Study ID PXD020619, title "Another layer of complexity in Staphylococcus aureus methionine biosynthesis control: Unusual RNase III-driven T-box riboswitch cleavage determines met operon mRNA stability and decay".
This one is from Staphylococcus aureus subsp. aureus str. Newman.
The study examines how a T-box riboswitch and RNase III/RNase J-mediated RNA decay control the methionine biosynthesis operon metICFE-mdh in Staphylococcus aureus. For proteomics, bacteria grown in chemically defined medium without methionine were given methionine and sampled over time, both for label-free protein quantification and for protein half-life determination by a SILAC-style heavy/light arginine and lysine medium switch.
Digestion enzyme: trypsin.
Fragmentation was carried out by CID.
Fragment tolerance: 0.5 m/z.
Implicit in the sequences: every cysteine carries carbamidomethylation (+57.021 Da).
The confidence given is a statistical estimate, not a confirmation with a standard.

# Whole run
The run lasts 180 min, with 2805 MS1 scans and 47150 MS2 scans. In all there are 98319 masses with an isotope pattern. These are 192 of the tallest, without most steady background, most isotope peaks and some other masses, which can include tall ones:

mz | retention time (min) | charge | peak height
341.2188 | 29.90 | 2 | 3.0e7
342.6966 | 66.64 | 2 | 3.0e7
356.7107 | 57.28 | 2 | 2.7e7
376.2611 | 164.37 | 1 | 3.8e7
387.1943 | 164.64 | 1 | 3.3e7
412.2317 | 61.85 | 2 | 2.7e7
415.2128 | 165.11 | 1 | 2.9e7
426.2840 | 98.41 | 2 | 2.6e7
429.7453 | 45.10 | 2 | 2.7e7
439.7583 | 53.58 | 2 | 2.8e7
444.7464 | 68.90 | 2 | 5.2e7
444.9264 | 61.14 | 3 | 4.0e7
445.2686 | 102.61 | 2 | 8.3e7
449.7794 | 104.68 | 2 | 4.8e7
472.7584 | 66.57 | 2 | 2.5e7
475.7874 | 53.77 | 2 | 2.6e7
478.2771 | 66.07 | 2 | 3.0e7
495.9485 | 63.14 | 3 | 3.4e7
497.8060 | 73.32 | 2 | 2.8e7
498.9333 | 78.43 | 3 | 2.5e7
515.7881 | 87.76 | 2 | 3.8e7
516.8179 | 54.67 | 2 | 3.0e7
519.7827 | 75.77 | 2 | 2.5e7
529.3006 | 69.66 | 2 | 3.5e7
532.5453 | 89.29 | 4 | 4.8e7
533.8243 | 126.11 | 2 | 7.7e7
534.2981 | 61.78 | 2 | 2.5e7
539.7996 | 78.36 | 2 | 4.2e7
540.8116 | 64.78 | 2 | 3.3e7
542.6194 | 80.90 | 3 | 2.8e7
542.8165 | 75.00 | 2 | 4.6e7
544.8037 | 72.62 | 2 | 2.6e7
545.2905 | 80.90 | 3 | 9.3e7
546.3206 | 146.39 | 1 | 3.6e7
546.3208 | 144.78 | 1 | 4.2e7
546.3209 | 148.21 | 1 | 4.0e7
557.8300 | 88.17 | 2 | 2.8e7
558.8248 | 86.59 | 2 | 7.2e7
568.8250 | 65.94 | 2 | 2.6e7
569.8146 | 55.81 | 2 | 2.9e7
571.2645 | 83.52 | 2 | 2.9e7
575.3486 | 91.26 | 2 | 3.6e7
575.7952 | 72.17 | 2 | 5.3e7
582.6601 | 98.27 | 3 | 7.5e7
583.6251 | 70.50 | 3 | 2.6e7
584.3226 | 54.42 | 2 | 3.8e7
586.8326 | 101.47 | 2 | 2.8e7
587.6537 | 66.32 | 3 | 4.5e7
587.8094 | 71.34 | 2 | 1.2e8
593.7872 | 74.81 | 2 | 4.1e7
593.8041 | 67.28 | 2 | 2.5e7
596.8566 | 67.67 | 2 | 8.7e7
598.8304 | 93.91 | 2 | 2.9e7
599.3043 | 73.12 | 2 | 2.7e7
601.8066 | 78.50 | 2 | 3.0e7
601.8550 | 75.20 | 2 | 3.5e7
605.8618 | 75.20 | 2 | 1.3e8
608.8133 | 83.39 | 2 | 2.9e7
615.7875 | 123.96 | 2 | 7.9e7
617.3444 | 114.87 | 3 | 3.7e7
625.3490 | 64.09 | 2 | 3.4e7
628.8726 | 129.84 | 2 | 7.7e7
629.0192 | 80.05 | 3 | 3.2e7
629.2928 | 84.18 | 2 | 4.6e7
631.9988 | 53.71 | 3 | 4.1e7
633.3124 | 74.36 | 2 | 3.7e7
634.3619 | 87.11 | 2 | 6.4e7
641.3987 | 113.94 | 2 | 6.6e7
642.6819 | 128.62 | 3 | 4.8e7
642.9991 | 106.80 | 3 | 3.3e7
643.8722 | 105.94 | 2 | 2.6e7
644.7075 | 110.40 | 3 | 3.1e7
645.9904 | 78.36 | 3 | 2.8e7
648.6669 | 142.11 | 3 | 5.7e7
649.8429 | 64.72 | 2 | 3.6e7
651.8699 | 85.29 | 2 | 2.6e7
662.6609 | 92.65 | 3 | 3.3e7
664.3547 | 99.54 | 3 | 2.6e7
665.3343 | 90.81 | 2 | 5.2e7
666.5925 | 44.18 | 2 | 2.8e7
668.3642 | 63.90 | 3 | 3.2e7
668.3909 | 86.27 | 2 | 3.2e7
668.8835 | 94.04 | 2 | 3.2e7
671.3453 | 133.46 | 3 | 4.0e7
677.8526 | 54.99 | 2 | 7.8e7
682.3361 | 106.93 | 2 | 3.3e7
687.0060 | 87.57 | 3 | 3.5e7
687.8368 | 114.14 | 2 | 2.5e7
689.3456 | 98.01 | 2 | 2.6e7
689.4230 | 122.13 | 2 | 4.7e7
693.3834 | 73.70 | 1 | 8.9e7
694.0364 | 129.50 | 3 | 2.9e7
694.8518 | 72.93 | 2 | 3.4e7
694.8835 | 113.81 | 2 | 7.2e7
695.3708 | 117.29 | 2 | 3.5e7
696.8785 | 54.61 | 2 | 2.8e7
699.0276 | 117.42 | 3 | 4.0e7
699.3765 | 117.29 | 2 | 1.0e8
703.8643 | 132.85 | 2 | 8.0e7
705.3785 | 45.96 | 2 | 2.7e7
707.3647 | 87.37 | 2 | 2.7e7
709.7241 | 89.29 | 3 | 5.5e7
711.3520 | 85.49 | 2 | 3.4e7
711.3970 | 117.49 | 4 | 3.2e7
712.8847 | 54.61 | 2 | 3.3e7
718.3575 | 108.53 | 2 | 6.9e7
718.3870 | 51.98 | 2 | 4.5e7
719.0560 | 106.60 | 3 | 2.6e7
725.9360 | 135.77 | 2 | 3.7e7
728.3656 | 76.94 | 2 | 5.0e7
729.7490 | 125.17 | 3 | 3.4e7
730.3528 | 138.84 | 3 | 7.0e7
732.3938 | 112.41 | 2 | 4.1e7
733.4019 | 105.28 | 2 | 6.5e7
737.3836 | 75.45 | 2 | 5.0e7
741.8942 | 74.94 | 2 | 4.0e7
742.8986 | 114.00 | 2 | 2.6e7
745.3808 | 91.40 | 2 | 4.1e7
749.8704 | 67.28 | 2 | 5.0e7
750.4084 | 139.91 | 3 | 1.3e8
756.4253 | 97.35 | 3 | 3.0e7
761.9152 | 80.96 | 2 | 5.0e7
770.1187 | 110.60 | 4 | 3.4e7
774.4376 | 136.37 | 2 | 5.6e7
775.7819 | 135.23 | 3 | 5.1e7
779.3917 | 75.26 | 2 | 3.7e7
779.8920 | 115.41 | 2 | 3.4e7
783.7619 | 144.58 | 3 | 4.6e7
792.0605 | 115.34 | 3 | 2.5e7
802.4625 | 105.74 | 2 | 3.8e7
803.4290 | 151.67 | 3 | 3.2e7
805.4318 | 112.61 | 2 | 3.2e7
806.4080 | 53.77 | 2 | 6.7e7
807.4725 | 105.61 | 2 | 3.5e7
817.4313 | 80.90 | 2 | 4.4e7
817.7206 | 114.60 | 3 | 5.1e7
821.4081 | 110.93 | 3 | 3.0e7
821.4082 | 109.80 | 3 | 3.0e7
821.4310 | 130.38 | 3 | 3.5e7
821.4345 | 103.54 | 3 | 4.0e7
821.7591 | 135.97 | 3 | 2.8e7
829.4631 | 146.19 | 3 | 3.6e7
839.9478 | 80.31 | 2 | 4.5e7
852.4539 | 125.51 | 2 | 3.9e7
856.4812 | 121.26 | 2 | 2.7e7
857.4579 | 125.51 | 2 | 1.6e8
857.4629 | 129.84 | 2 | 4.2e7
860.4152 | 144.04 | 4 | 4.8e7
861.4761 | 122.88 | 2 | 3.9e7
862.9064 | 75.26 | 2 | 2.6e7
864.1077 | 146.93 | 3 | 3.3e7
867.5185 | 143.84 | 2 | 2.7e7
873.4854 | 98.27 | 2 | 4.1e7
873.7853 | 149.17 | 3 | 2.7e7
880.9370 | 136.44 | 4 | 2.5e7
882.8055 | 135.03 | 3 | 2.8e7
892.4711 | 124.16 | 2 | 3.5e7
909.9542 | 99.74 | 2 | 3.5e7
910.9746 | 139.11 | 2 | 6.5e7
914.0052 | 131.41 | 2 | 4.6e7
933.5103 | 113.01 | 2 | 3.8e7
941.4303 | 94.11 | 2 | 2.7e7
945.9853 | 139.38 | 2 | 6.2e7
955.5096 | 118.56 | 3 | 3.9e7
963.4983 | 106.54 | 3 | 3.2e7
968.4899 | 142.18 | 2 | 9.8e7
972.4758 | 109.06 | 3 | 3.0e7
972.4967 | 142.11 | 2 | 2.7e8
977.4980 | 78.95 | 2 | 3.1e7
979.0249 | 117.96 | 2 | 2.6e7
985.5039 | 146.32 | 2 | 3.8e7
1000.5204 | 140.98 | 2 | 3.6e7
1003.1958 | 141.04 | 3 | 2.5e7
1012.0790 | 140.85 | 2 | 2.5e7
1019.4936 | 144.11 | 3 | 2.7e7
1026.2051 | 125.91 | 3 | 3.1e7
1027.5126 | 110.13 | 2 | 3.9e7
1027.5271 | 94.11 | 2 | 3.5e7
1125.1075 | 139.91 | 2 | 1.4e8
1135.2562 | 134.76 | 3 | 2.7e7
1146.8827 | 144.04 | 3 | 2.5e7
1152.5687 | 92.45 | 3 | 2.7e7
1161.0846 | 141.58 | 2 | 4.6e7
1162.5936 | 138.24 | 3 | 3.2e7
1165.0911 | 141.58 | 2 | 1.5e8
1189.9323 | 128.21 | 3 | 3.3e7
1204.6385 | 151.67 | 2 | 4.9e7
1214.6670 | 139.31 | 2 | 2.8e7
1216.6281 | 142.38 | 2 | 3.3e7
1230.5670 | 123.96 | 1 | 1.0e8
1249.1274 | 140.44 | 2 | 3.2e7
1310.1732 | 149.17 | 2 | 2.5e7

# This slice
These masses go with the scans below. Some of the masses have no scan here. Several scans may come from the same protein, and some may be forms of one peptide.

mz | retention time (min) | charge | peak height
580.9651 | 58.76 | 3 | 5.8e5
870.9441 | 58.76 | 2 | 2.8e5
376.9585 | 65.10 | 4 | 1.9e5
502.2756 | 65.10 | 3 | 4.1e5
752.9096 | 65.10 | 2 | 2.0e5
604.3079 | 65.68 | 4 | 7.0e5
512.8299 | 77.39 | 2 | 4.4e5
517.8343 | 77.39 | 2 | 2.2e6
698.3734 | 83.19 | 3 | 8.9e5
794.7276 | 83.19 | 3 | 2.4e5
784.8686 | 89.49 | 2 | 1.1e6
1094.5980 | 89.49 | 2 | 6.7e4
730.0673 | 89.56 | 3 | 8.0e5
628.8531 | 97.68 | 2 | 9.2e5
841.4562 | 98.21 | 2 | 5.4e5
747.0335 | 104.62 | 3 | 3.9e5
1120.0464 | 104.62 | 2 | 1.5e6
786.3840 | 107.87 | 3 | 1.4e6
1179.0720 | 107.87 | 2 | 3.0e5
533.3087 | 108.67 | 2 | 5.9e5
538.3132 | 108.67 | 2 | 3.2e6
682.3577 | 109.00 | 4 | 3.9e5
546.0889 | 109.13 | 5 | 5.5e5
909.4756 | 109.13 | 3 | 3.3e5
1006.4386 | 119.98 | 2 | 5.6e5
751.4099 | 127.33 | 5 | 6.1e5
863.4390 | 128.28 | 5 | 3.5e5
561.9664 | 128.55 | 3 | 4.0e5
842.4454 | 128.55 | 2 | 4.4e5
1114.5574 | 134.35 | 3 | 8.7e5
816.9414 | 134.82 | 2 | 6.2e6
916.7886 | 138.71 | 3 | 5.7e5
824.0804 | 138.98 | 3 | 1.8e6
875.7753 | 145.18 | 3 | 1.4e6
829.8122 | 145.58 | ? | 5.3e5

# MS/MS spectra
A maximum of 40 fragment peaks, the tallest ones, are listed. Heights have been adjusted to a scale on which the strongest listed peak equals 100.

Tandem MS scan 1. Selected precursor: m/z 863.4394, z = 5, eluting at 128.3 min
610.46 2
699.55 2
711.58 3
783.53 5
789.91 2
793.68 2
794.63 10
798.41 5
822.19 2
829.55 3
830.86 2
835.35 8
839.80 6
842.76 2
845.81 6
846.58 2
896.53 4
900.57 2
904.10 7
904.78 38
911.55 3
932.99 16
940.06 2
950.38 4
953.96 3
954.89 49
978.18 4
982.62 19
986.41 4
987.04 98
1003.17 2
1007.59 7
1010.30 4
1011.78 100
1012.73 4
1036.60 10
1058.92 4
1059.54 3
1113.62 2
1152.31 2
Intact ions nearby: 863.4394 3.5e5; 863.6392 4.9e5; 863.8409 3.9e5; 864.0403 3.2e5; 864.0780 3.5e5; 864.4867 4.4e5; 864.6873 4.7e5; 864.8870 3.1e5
Rank 1: none found

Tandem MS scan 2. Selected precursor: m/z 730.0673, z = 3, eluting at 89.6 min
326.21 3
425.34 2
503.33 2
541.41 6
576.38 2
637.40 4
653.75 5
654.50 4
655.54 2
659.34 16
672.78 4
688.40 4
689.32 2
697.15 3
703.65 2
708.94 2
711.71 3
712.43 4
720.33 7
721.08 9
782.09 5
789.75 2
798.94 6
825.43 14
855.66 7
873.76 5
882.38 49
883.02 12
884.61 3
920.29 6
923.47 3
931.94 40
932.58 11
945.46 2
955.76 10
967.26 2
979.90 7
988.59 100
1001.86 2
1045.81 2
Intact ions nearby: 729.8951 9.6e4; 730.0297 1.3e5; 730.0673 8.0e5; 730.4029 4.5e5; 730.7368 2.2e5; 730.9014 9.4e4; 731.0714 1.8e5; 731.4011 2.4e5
Rank 1: VILVNSNPATIMTDK(+8)EIADK(+8)
Assignment confidence: 0.90
Next best: none in contention
Annotated peaks: 988.59 -> y18^2; 882.38 -> y16^2; 931.94 -> y17^2; 659.34 -> y18^3; 825.43 -> y15^2; 782.09 -> y14^2; 712.43 -> a7; 326.21 -> b3; 425.34 -> b4

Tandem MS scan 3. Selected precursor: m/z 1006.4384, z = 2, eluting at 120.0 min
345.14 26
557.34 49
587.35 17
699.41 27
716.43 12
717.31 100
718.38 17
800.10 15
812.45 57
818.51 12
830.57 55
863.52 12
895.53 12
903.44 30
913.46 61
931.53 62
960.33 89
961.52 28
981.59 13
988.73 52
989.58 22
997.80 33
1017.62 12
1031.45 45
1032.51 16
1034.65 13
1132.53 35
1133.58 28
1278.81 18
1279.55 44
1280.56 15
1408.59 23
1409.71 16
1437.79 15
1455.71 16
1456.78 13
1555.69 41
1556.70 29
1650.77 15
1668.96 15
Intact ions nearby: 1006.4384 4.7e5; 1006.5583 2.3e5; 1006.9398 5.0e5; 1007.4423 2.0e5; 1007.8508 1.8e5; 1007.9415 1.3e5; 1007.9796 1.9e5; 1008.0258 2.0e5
Rank 1: QGATVFEFTAGWCPDCR(+10)
Assignment confidence: 0.99
Next best: none in contention
Annotated peaks: 717.31 -> y5; 960.33 -> y7; 557.34 -> y4; 1031.45 -> y8; 1279.55 -> y10; 1555.69 -> y12; 1132.53 -> y9; 997.80 -> precursor-H2O^2; 903.44 -> y6; 1556.70 -> y12 isotope; 961.52 -> y7 isotope; 1133.58 -> y9 isotope; 345.14 -> y2; 1408.59 -> y11; 587.35 -> b6-NH3; 718.38 -> y5 isotope; 1032.51 -> y8 isotope; 1409.71 -> y11 isotope; 1455.71 -> b13; 1280.56 -> y10 isotope; 1650.77 -> b15-NH3; 1437.79 -> b13-H2O; 1456.78 -> b13 isotope; 981.59 -> b9; 1034.65 -> b10-H2O; 716.43 -> b7-NH3; 863.52 -> b8-NH3

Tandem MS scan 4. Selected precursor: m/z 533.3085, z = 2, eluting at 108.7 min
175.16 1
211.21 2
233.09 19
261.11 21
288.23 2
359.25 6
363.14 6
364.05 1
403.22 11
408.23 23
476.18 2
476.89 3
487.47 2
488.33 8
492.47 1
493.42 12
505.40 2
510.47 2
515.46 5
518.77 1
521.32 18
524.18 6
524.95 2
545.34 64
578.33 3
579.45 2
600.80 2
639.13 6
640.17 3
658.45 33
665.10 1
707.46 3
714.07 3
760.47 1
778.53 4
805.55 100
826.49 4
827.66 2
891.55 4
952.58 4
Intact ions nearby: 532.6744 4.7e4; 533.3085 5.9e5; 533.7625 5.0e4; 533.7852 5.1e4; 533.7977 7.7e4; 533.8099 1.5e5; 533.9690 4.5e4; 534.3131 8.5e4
Rank 1: LFFIGEAIR
Assignment confidence: 0.99
Next best: none in contention
Annotated peaks: 805.55 -> y7; 545.34 -> y5; 658.45 -> y6; 408.23 -> b3; 261.11 -> b2; 233.09 -> a2; 521.32 -> b4; 493.42 -> a4; 403.22 -> y7^2; 488.33 -> y4; 359.25 -> y3; 891.55 -> b8; 778.53 -> b7; 952.58 -> y8; 578.33 -> b5; 476.89 -> y8^2; 707.46 -> b6; 288.23 -> y2; 579.45 -> b5 isotope; 760.47 -> b7-H2O; 175.16 -> y1

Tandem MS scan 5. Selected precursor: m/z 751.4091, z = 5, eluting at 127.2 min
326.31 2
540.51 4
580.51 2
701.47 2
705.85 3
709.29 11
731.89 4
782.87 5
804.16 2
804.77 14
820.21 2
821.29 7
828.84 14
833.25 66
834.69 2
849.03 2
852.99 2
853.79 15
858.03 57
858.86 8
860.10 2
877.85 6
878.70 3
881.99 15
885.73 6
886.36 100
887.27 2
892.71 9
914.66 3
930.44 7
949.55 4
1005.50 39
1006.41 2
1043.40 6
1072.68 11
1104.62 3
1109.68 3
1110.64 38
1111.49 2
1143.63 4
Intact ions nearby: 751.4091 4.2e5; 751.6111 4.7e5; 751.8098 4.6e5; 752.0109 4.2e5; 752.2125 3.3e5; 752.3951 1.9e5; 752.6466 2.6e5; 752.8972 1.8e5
Rank 1: VILVNSNPATIMTDK(+8)EIADK(+8)VYIEPLTHDFIAR(+10)
Assignment confidence: 0.60
Next best: APFKTNLNLISESLIELDFIHEGISIGQSINLAR (0.05); something unlisted (0.35)
Annotated peaks for the leading candidate: 1005.50 -> y26^3; 1110.64 -> y29^3; 1072.68 -> y28^3; 1043.40 -> y27^3; 540.51 -> y9^2; 326.31 -> b3

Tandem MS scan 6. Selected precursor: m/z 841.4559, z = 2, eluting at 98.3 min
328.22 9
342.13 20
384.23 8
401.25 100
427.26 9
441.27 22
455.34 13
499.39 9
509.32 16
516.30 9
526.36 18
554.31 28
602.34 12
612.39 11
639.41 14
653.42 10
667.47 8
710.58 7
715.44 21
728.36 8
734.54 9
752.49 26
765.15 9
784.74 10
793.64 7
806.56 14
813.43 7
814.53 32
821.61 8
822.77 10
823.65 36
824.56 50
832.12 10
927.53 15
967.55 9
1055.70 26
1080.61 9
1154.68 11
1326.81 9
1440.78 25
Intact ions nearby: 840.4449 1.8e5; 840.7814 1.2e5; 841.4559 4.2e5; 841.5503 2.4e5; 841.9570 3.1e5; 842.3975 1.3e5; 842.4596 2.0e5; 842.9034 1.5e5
Rank 1: IQNGDVQIVINTMTK(+8)
Assignment confidence: 0.99
Next best: none in contention
Annotated peaks: 814.53 -> y7; 1055.70 -> y9; 1440.78 -> y13; 715.44 -> y6; 927.53 -> y8; 455.34 -> y8-H2O^2; 602.34 -> y5; 1154.68 -> y10; 1326.81 -> y12; 967.55 -> b9; 328.22 -> a3; 1080.61 -> b10

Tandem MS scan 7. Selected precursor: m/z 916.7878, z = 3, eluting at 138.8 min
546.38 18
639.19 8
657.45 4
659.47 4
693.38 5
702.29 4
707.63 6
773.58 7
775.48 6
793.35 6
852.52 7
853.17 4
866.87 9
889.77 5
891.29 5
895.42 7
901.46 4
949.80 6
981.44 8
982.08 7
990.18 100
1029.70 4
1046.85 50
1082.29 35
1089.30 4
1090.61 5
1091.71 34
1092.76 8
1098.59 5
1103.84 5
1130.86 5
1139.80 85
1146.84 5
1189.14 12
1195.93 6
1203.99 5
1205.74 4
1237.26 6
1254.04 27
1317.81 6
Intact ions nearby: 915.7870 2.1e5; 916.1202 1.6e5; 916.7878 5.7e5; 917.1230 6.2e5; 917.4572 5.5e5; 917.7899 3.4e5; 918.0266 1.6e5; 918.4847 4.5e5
Rank 1: EIEVDAICDGETVIIPGIMEHIER(+10)
Assignment confidence: 0.90
Next best: none in contention
Annotated peaks: 990.18 -> y17^2; 1139.80 -> y20^2; 1046.85 -> y18^2; 1082.29 -> y19^2; 1091.71 -> y9; 1254.04 -> y22^2; 546.38 -> y9^2 or y4-H2O; 1189.14 -> y21^2; 1092.76 -> y9 isotope; 852.52 -> y15^2; 1317.81 -> y11; 693.38 -> y5; 657.45 -> b6; 659.47 -> y11^2

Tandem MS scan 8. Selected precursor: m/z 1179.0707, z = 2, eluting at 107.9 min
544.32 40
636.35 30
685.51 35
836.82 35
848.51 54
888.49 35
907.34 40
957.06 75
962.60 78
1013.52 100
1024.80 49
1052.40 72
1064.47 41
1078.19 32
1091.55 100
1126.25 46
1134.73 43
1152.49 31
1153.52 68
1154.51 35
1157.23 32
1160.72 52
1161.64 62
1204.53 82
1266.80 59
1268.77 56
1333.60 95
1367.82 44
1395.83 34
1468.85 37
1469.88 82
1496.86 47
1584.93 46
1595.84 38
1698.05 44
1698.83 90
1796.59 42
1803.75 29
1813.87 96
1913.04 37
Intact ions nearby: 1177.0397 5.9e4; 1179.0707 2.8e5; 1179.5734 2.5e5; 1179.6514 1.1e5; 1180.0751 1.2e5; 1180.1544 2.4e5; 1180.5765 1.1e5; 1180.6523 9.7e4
Rank 1: AMEIVDNDK(+8)ELENYMTQAVK(+8)
Assignment confidence: 0.99
Next best: none in contention
Annotated peaks: 1013.52 -> y17^2; 1091.55 -> y9; 1813.87 -> y15; 1333.60 -> y11; 1698.83 -> y14; 1469.88 -> y12; 1204.53 -> y10; 962.60 -> y8; 957.06 -> y16^2; 1153.52 -> b10; 1266.80 -> b11; 848.51 -> y7; 1584.93 -> y13; 544.32 -> b5; 907.34 -> y15^2; 1913.04 -> y16; 685.51 -> y6; 1154.51 -> b10 isotope; 888.49 -> b8; 1395.83 -> b12; 1078.19 -> y18^2; 1803.75 -> b15

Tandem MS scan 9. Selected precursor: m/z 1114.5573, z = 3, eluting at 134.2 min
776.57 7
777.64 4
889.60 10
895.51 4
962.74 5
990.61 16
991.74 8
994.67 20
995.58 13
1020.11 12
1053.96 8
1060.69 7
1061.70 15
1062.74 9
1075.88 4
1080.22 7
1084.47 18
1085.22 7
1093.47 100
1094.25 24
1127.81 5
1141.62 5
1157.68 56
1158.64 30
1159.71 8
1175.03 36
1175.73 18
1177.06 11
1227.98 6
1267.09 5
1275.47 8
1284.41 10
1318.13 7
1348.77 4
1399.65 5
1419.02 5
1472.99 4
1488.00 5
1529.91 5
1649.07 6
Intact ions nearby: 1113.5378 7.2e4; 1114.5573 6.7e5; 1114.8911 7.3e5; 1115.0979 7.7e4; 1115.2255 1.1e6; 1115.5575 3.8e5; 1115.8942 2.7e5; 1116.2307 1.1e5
Rank 1: AGVHSGDSIAVYPPQTLTEDELATLEDYTIK(+8)
Assignment confidence: 0.45
Next best: AGVHSGDSIAVYPPQTLTEDEIATLEDYTIK(+8) (0.45)
Annotated peaks for the leading candidate: 1093.47 -> y19^2; 1157.68 -> b12; 1175.03 -> y20^2; 1158.64 -> b12 isotope; 994.67 -> b11; 1084.47 -> b21^2 or y19-H2O^2; 990.61 -> y8; 1061.70 -> y9; 995.58 -> b11 isotope; 1020.11 -> b20^2; 1177.06 -> b23^2; 889.60 -> y7; 1062.74 -> y9 isotope; 991.74 -> y8 isotope; 776.57 -> y6; 1649.07 -> y14; 962.74 -> b19^2; 1529.91 -> y13-H2O; 895.51 -> b10; 777.64 -> y6 isotope

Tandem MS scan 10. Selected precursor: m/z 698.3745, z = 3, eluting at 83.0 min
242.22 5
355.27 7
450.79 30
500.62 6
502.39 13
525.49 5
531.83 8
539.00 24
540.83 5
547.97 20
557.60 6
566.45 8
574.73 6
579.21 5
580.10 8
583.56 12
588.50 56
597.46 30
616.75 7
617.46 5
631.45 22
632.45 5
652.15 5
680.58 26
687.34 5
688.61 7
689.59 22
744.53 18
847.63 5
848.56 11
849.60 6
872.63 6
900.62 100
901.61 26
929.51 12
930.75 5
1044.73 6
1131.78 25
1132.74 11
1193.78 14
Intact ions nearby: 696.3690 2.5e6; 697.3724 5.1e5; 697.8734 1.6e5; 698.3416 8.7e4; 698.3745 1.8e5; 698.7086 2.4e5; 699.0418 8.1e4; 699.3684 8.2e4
Rank 1: IGVGR(+10)PTNGMTVPDYVLQR(+10)
Assignment confidence: 0.75
Next best: something unlisted (0.25)
Annotated peaks: 900.62 -> y7; 588.50 -> b12-H2O^2; 597.46 -> b12^2; 450.79 -> y7^2; 901.61 -> y7 isotope; 539.00 -> b11-H2O^2; 547.97 -> b11^2; 1193.78 -> b12; 616.75 -> y10^2; 688.61 -> y5; 500.62 -> y8^2; 242.22 -> a3; 525.49 -> y4

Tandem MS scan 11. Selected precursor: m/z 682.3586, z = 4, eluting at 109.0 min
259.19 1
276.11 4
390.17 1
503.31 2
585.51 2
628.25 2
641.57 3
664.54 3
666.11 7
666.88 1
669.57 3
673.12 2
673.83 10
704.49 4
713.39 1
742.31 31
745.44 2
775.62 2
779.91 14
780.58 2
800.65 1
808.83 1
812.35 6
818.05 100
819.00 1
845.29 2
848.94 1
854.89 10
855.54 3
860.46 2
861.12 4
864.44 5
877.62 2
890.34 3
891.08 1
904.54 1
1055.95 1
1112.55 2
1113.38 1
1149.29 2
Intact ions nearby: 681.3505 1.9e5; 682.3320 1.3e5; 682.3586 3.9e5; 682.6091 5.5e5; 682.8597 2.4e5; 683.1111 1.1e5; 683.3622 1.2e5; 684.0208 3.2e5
Rank 1: FQNIIDIEHQLK(+8)EHQGDLEYLK(+8)
Assignment confidence: 0.90
Next best: none in contention
Annotated peaks: 818.05 -> y20^3; 742.31 -> y18^3; 779.91 -> y19^3; 854.89 -> y21-NH3^3 or y21-H2O^3; 666.11 -> y16^3; 704.49 -> y17^3; 276.11 -> b2; 1112.55 -> y18^2; 673.12 -> y5

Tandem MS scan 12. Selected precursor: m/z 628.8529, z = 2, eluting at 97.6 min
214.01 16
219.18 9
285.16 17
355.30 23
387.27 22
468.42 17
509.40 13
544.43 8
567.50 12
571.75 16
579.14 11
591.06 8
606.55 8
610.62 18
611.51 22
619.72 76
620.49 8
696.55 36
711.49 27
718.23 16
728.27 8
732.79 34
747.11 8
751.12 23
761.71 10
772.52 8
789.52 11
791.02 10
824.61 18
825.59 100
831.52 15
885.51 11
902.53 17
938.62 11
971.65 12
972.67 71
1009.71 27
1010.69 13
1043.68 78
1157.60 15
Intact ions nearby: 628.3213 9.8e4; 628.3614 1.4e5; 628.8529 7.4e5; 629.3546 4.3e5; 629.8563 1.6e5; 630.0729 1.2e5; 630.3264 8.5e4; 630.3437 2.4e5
Rank 1: VNAFEEVLTVK(+8)
Assignment confidence: 0.99
Next best: none in contention
Annotated peaks: 825.59 -> y7; 1043.68 -> y9; 619.72 -> precursor-H2O^2; 972.67 -> y8; 696.55 -> y6; 355.30 -> y3; 902.53 -> b8; 468.42 -> y4; 285.16 -> b3; 1157.60 -> y10; 567.50 -> y5; 789.52 -> b7; 885.51 -> b8-NH3; 772.52 -> b7-NH3; 544.43 -> b5-NH3

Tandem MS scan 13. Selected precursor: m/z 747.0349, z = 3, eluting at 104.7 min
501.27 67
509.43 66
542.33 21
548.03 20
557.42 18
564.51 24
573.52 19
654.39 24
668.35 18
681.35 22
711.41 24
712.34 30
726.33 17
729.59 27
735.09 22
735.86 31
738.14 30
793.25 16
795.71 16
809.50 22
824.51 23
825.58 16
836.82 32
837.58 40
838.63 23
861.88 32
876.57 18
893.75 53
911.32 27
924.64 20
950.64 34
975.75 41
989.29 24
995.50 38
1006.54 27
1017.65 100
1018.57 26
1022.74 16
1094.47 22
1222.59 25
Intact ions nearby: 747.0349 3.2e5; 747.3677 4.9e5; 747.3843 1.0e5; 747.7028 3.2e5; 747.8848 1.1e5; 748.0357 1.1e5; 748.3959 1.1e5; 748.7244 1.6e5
Rank 1: LTDMGYQEGVQPYAEGVFVK(+8)
Assignment confidence: 0.85
Next best: something unlisted (0.15)
Annotated peaks: 1017.65 -> y9; 509.43 -> y9^2; 995.50 -> b9; 861.88 -> y15^2; 1018.57 -> y9 isotope; 1222.59 -> b11; 564.51 -> y10-H2O^2; 1094.47 -> b10; 681.35 -> b6; 809.50 -> b7; 548.03 -> b10^2; 573.52 -> y10^2; 668.35 -> y6-H2O; 557.42 -> y5

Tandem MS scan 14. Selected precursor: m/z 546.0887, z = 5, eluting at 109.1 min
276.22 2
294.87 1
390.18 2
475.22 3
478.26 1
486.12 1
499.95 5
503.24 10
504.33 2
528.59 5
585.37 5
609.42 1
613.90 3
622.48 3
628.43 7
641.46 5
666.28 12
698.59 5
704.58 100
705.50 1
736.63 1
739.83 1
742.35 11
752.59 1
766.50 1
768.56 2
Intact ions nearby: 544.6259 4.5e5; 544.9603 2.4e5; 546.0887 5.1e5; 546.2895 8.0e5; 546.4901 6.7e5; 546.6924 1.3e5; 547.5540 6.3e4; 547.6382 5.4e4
The same neutral mass as scan 11, in a different charge state and at about the same time. Recurring here: scan 11's b2, y16^3, y17^3 and y18^3.
Rank 1: FQNIIDIEHQLK(+8)EHQGDLEYLK(+8)
Assignment confidence: 0.90
Next best: none in contention
Annotated peaks: 704.58 -> y17^3; 666.28 -> y16^3; 742.35 -> y18^3; 503.24 -> b4; 475.22 -> a4; 504.33 -> b4 isotope; 276.22 -> b2

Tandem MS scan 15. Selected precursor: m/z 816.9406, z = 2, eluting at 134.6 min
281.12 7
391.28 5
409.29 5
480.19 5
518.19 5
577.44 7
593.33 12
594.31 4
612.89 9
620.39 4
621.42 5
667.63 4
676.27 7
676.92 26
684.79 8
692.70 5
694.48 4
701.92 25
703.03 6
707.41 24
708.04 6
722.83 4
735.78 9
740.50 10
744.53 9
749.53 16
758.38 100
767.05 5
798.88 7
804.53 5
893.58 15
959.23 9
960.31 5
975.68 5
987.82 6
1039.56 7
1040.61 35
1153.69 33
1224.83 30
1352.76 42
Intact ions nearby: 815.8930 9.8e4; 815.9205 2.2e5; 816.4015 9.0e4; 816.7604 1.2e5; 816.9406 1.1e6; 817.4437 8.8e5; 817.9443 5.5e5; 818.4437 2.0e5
Rank 1: K(+8)SIEQIDAFLAQYV
Assignment confidence: 0.99
Next best: none in contention
Annotated peaks: 758.38 -> b13^2; 1352.76 -> b12; 1040.61 -> b9; 1153.69 -> b10; 1224.83 -> b11; 676.92 -> b12^2; 707.41 -> b6; 749.53 -> b13-H2O^2; 893.58 -> b8; 593.33 -> y5; 740.50 -> y6; 612.89 -> b11^2; 281.12 -> y2; 577.44 -> b5-NH3; 1039.56 -> y9; 391.28 -> y3-H2O; 409.29 -> y3; 804.53 -> b7-H2O; 480.19 -> y4

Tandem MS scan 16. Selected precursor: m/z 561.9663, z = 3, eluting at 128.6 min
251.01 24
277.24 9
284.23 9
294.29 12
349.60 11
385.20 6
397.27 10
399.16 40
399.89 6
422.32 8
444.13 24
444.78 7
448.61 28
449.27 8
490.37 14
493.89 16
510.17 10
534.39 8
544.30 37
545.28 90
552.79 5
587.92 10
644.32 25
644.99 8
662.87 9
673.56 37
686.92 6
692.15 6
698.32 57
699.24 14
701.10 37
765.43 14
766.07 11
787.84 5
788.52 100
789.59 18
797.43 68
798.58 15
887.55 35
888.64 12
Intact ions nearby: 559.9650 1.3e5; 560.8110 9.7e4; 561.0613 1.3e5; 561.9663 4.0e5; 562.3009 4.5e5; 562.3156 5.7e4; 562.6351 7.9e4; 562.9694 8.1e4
Rank 1: HNIGFEVVDYILEK(+8)
Assignment confidence: 0.99
Next best: none in contention
Annotated peaks: 788.52 -> y6; 797.43 -> b7; 698.32 -> b6; 399.16 -> b7^2; 701.10 -> b12^2; 673.56 -> y5; 887.55 -> y7; 448.61 -> b8^2; 644.32 -> b11^2; 444.13 -> y7^2; 789.59 -> y6 isotope; 493.89 -> y8^2; 798.58 -> b7 isotope; 699.24 -> b6 isotope; 888.64 -> y7 isotope; 397.27 -> y3; 587.92 -> b10^2; 284.23 -> y2; 422.32 -> b4

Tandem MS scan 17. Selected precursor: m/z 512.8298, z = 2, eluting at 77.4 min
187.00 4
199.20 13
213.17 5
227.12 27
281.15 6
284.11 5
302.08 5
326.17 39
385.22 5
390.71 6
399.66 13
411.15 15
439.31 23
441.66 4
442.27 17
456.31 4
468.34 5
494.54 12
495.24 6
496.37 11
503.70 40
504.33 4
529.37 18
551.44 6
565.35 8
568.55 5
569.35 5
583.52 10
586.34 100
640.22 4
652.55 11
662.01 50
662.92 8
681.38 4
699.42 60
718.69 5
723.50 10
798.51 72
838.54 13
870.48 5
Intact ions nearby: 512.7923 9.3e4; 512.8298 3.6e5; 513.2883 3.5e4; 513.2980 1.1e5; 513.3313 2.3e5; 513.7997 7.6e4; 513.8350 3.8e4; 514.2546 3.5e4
Rank 1: ILVLGSGPIR
Assignment confidence: 0.99
Next best: none in contention
Annotated peaks: 586.34 -> y6; 798.51 -> y8; 699.42 -> y7; 503.70 -> precursor-H2O^2; 326.17 -> b3; 227.12 -> b2; 439.31 -> b4; 529.37 -> y5; 442.27 -> y4; 199.20 -> a2; 399.66 -> y8^2; 496.37 -> b5; 583.52 -> b6; 565.35 -> b6-H2O; 390.71 -> y8-H2O^2; 385.22 -> y3; 468.34 -> a5; 456.31 -> y9^2; 681.38 -> y7-H2O

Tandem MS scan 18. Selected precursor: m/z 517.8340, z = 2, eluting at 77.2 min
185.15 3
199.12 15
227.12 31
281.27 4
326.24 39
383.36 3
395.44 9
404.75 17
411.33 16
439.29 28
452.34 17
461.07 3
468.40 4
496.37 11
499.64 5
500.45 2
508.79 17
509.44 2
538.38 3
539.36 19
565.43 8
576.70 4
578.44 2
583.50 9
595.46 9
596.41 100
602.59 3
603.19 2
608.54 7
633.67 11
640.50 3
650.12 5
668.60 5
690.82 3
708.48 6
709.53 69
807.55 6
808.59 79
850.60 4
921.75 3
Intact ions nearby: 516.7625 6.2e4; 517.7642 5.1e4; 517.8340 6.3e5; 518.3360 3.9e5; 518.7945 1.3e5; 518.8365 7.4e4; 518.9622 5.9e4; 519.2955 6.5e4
Relative to scan 17, the neutral mass is about 10.01 Da heavier. Shared peaks include scan 17's b2, b3, b4, b5 and b6. Moved by the same mass: that scan's y3 to 395.44, y4 to 452.34, y5 to 539.36, y6 to 596.41, y7 to 709.53.
Rank 1: ILVLGSGPIR(+10)
Assignment confidence: 0.99
Next best: none in contention
Annotated peaks: 596.41 -> y6; 808.59 -> y8; 709.53 -> y7; 326.24 -> b3; 227.12 -> b2; 439.29 -> b4; 539.36 -> y5; 508.79 -> precursor-H2O^2; 404.75 -> y8^2; 452.34 -> y4; 411.33 -> a4; 199.12 -> a2; 496.37 -> b5; 395.44 -> y3; 583.50 -> b6; 565.43 -> b6-H2O; 281.27 -> y2-NH3; 468.40 -> a5; 850.60 -> b9; 640.50 -> b7; 185.15 -> y1; 921.75 -> y9; 578.44 -> y6-H2O

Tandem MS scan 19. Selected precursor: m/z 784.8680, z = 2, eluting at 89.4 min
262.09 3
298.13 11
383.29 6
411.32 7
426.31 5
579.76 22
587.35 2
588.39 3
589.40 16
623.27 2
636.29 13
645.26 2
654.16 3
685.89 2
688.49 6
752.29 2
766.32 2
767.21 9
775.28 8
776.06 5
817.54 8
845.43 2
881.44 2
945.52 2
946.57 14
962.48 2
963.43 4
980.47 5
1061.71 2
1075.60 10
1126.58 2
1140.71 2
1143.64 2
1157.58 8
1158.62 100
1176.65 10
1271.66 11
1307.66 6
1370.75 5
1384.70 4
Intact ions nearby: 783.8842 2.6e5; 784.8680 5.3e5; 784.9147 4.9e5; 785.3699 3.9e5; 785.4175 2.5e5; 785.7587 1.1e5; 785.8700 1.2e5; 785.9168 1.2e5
Rank 1: FNMTEEEVYQLR(+10)
Assignment confidence: 0.99
Next best: none in contention
Annotated peaks: 1158.62 -> y9-H2O; 579.76 -> y9-H2O^2; 589.40 -> y4; 946.57 -> y7; 298.13 -> y2; 1271.66 -> b10; 1176.65 -> y9; 1075.60 -> y8; 817.54 -> y6; 1307.66 -> y10; 688.49 -> y5; 426.31 -> y3; 980.47 -> b8; 963.43 -> b8-NH3; 1384.70 -> b11; 262.09 -> b2; 623.27 -> b5; 1143.64 -> b9; 881.44 -> b7; 962.48 -> b8-H2O; 752.29 -> b6; 1126.58 -> b9-NH3

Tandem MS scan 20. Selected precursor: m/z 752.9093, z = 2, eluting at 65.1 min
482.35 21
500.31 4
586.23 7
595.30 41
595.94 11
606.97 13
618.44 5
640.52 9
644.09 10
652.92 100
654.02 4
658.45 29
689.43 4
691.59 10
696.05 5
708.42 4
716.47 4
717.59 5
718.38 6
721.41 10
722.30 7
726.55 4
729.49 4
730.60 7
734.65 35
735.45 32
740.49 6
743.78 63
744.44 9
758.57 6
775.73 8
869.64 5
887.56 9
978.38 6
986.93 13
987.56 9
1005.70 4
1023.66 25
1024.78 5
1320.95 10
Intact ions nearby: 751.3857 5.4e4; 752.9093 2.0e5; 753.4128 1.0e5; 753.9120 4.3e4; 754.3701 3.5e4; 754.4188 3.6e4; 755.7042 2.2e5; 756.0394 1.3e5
Rank 1: AEDR(+10)K(+8)EFEALLR(+10)
Assignment confidence: 0.99
Next best: none in contention
Annotated peaks: 652.92 -> y10^2; 743.78 -> precursor-H2O^2; 595.30 -> y9^2; 1023.66 -> y8 or b8; 482.35 -> b4 or y4; 644.09 -> y10-H2O^2; 1320.95 -> b11; 887.56 -> y7; 730.60 -> b6-NH3; 740.49 -> y6-H2O; 758.57 -> y6; 618.44 -> b5; 717.59 -> y11^2; 869.64 -> y7-H2O; 729.49 -> b6-H2O

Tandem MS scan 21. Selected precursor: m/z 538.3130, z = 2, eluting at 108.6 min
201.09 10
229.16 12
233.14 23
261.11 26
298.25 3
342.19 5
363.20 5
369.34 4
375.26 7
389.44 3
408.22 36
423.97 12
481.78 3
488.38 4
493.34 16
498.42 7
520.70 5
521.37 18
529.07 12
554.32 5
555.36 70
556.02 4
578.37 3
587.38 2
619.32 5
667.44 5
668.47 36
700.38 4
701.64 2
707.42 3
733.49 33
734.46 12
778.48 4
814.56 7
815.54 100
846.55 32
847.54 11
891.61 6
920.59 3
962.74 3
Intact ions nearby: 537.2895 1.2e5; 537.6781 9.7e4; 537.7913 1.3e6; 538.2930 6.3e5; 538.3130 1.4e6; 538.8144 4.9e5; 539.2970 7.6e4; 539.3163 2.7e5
Relative to scan 4, the neutral mass is about 10.01 Da heavier. Shared peaks include scan 4's b2, b3, b4, b5, b6, b7 and b8. Moved by the same mass: that scan's y2 to 298.25, y3 to 369.34, y4 to 498.42, y5 to 555.36, y6 to 668.47.
Rank 1: LFFIGEAIR(+10)
Assignment confidence: 0.99
Next best: none in contention
Annotated peaks: 815.54 -> y7; 555.36 -> y5; 408.22 -> b3; 668.47 -> y6; 261.11 -> b2; 233.14 -> a2; 521.37 -> b4; 493.34 -> a4; 529.07 -> precursor-H2O^2; 498.42 -> y4; 891.61 -> b8; 369.34 -> y3; 778.48 -> b7; 578.37 -> b5; 707.42 -> b6; 298.25 -> y2; 962.74 -> y8; 481.78 -> y8^2

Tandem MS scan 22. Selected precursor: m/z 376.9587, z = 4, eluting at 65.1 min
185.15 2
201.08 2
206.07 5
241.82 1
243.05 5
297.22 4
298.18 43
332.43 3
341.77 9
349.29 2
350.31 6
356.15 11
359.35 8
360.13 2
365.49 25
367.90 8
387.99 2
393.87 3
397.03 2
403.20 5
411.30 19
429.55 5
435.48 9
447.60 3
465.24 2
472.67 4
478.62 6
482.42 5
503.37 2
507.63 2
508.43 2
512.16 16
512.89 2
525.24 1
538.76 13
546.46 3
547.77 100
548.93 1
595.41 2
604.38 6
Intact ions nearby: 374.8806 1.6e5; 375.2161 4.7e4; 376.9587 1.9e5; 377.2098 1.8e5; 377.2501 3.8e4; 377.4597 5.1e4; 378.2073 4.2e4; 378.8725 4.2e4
Rank 1: AEDR(+10)K(+8)EFEALLR(+10)
Assignment confidence: 0.99
Next best: none in contention
Annotated peaks: 547.77 -> b9^2; 298.18 -> y2; 411.30 -> y3; 512.16 -> b8^2 or y8^2; 538.76 -> b9-H2O^2; 604.38 -> b10^2; 185.15 -> y1; 201.08 -> b2

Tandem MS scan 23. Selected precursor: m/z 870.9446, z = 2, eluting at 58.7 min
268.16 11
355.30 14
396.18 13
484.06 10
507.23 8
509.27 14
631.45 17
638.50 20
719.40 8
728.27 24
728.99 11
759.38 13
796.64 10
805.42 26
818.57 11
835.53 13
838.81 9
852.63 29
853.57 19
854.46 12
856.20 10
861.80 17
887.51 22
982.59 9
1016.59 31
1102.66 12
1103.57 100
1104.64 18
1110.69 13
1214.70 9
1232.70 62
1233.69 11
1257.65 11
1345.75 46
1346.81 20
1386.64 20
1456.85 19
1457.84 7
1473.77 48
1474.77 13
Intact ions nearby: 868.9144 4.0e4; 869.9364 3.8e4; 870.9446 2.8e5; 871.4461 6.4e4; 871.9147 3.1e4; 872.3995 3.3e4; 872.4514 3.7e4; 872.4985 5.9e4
Rank 1: MK(+8)QLESEQQFESLK(+8)
Assignment confidence: 0.99
Next best: none in contention
Annotated peaks: 1103.57 -> y9; 1232.70 -> y10; 1473.77 -> y12; 1345.75 -> y11; 1016.59 -> y8; 805.42 -> y13^2; 887.51 -> y7; 1346.81 -> y11 isotope; 638.50 -> b5; 1386.64 -> b11; 1104.64 -> y9 isotope; 631.45 -> y5; 861.80 -> precursor-H2O^2; 509.27 -> b4; 355.30 -> y3; 759.38 -> y6; 1474.77 -> y12 isotope; 396.18 -> b3; 1110.69 -> b9; 1233.69 -> y10 isotope; 268.16 -> b2; 1257.65 -> b10; 796.64 -> y13-H2O^2; 1214.70 -> y10-H2O; 982.59 -> b8

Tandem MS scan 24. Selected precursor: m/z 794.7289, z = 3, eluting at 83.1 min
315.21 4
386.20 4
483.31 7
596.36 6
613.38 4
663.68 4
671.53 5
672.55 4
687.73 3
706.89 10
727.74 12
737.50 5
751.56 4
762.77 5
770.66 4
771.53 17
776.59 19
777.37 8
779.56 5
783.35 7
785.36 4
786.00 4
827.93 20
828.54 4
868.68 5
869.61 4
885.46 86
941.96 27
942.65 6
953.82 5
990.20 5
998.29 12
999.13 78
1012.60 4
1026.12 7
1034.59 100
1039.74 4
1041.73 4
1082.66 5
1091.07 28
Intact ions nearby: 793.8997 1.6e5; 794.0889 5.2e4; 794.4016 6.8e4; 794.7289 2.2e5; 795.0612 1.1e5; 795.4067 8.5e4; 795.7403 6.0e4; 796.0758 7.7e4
Rank 1: SNLANLDLEAQSEVYK(+8)NNADR(+10)
Assignment confidence: 0.90
Next best: none in contention
Annotated peaks: 1034.59 -> y18^2; 885.46 -> y15^2; 999.13 -> y17^2; 941.96 -> y16^2; 827.93 -> y14^2; 771.53 -> y13^2; 727.74 -> y19^3; 706.89 -> y12^2; 483.31 -> b5-NH3; 596.36 -> b6-NH3; 671.53 -> y11^2; 315.21 -> b3; 386.20 -> b4; 613.38 -> b6

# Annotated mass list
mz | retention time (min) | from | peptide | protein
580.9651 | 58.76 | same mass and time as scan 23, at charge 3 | MK(+8)QLESEQQFESLK(+8) | Thioredoxin homolog (A0A0H3K931)
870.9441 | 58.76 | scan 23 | MK(+8)QLESEQQFESLK(+8) | Thioredoxin homolog (A0A0H3K931)
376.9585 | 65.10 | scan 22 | AEDR(+10)K(+8)EFEALLR(+10) | carB
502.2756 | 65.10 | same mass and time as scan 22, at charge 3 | AEDR(+10)K(+8)EFEALLR(+10) | carB
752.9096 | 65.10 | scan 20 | AEDR(+10)K(+8)EFEALLR(+10) | carB
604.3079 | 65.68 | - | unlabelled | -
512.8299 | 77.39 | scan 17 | ILVLGSGPIR | carB
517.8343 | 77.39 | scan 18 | ILVLGSGPIR(+10) | carB
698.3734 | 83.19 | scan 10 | IGVGR(+10)PTNGMTVPDYVLQR(+10) (uncertain) | pth, if the peptide is right
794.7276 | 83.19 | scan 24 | SNLANLDLEAQSEVYK(+8)NNADR(+10) | Uncharacterized protein (A0A0H3K843)
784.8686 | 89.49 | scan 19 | FNMTEEEVYQLR(+10) | carB
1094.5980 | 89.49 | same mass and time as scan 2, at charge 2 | VILVNSNPATIMTDK(+8)EIADK(+8) | carB
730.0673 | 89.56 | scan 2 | VILVNSNPATIMTDK(+8)EIADK(+8) | carB
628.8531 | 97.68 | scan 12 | VNAFEEVLTVK(+8) | Pyridine nucleotide-disulphide oxidoreductase (A0A0H3K8L5)
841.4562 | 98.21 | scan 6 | IQNGDVQIVINTMTK(+8) | carB
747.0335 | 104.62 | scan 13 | LTDMGYQEGVQPYAEGVFVK(+8) | carB
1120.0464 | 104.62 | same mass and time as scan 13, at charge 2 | LTDMGYQEGVQPYAEGVFVK(+8) | carB
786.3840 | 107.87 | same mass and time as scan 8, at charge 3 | AMEIVDNDK(+8)ELENYMTQAVK(+8) | carB
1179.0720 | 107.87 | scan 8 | AMEIVDNDK(+8)ELENYMTQAVK(+8) | carB
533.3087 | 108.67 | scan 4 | LFFIGEAIR | carB
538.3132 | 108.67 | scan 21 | LFFIGEAIR(+10) | carB
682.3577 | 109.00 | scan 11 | FQNIIDIEHQLK(+8)EHQGDLEYLK(+8) | carB
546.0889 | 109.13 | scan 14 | FQNIIDIEHQLK(+8)EHQGDLEYLK(+8) | carB
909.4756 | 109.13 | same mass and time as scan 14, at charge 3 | FQNIIDIEHQLK(+8)EHQGDLEYLK(+8) | carB
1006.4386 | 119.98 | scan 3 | QGATVFEFTAGWCPDCR(+10) | Thioredoxin homolog (A0A0H3K931)
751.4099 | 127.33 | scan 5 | VILVNSNPATIMTDK(+8)EIADK(+8)VYIEPLTHDFIAR(+10) (uncertain) | carB, if the peptide is right
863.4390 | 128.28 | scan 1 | unlabelled | -
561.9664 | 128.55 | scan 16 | HNIGFEVVDYILEK(+8) | pth
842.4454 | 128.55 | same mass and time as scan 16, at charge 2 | HNIGFEVVDYILEK(+8) | pth
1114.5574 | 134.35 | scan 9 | AGVHSGDSIAVYPPQTLTEDELATLEDYTIK(+8) (I or L uncertain) | carB
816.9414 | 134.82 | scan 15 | K(+8)SIEQIDAFLAQYV | Thioredoxin homolog (A0A0H3K931)
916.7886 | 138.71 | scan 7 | EIEVDAICDGETVIIPGIMEHIER(+10) | carB
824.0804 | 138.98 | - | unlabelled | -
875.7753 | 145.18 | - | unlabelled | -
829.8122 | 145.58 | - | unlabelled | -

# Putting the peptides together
- Scans 2, 4, 6, 7, 8, 9, 11, 13, 14, 17, 18, 19, 20, 21 and 22: 11 peptides of Carbamoyl phosphate synthase large chain (carB, A6QGA4). These scans cover residues 44-63, 432-440, 462-483, 499-510, 554-563, 664-675, 716-735, 752-806, 865-884 and 997-1011 of its 1057 residues. Scan 5 may belong here too.
- Scans 3, 15 and 23: 3 peptides of Thioredoxin homolog (NWMN_1637, A0A0H3K931). These scans cover residues 1-31 and 90-103 of its 103 residues.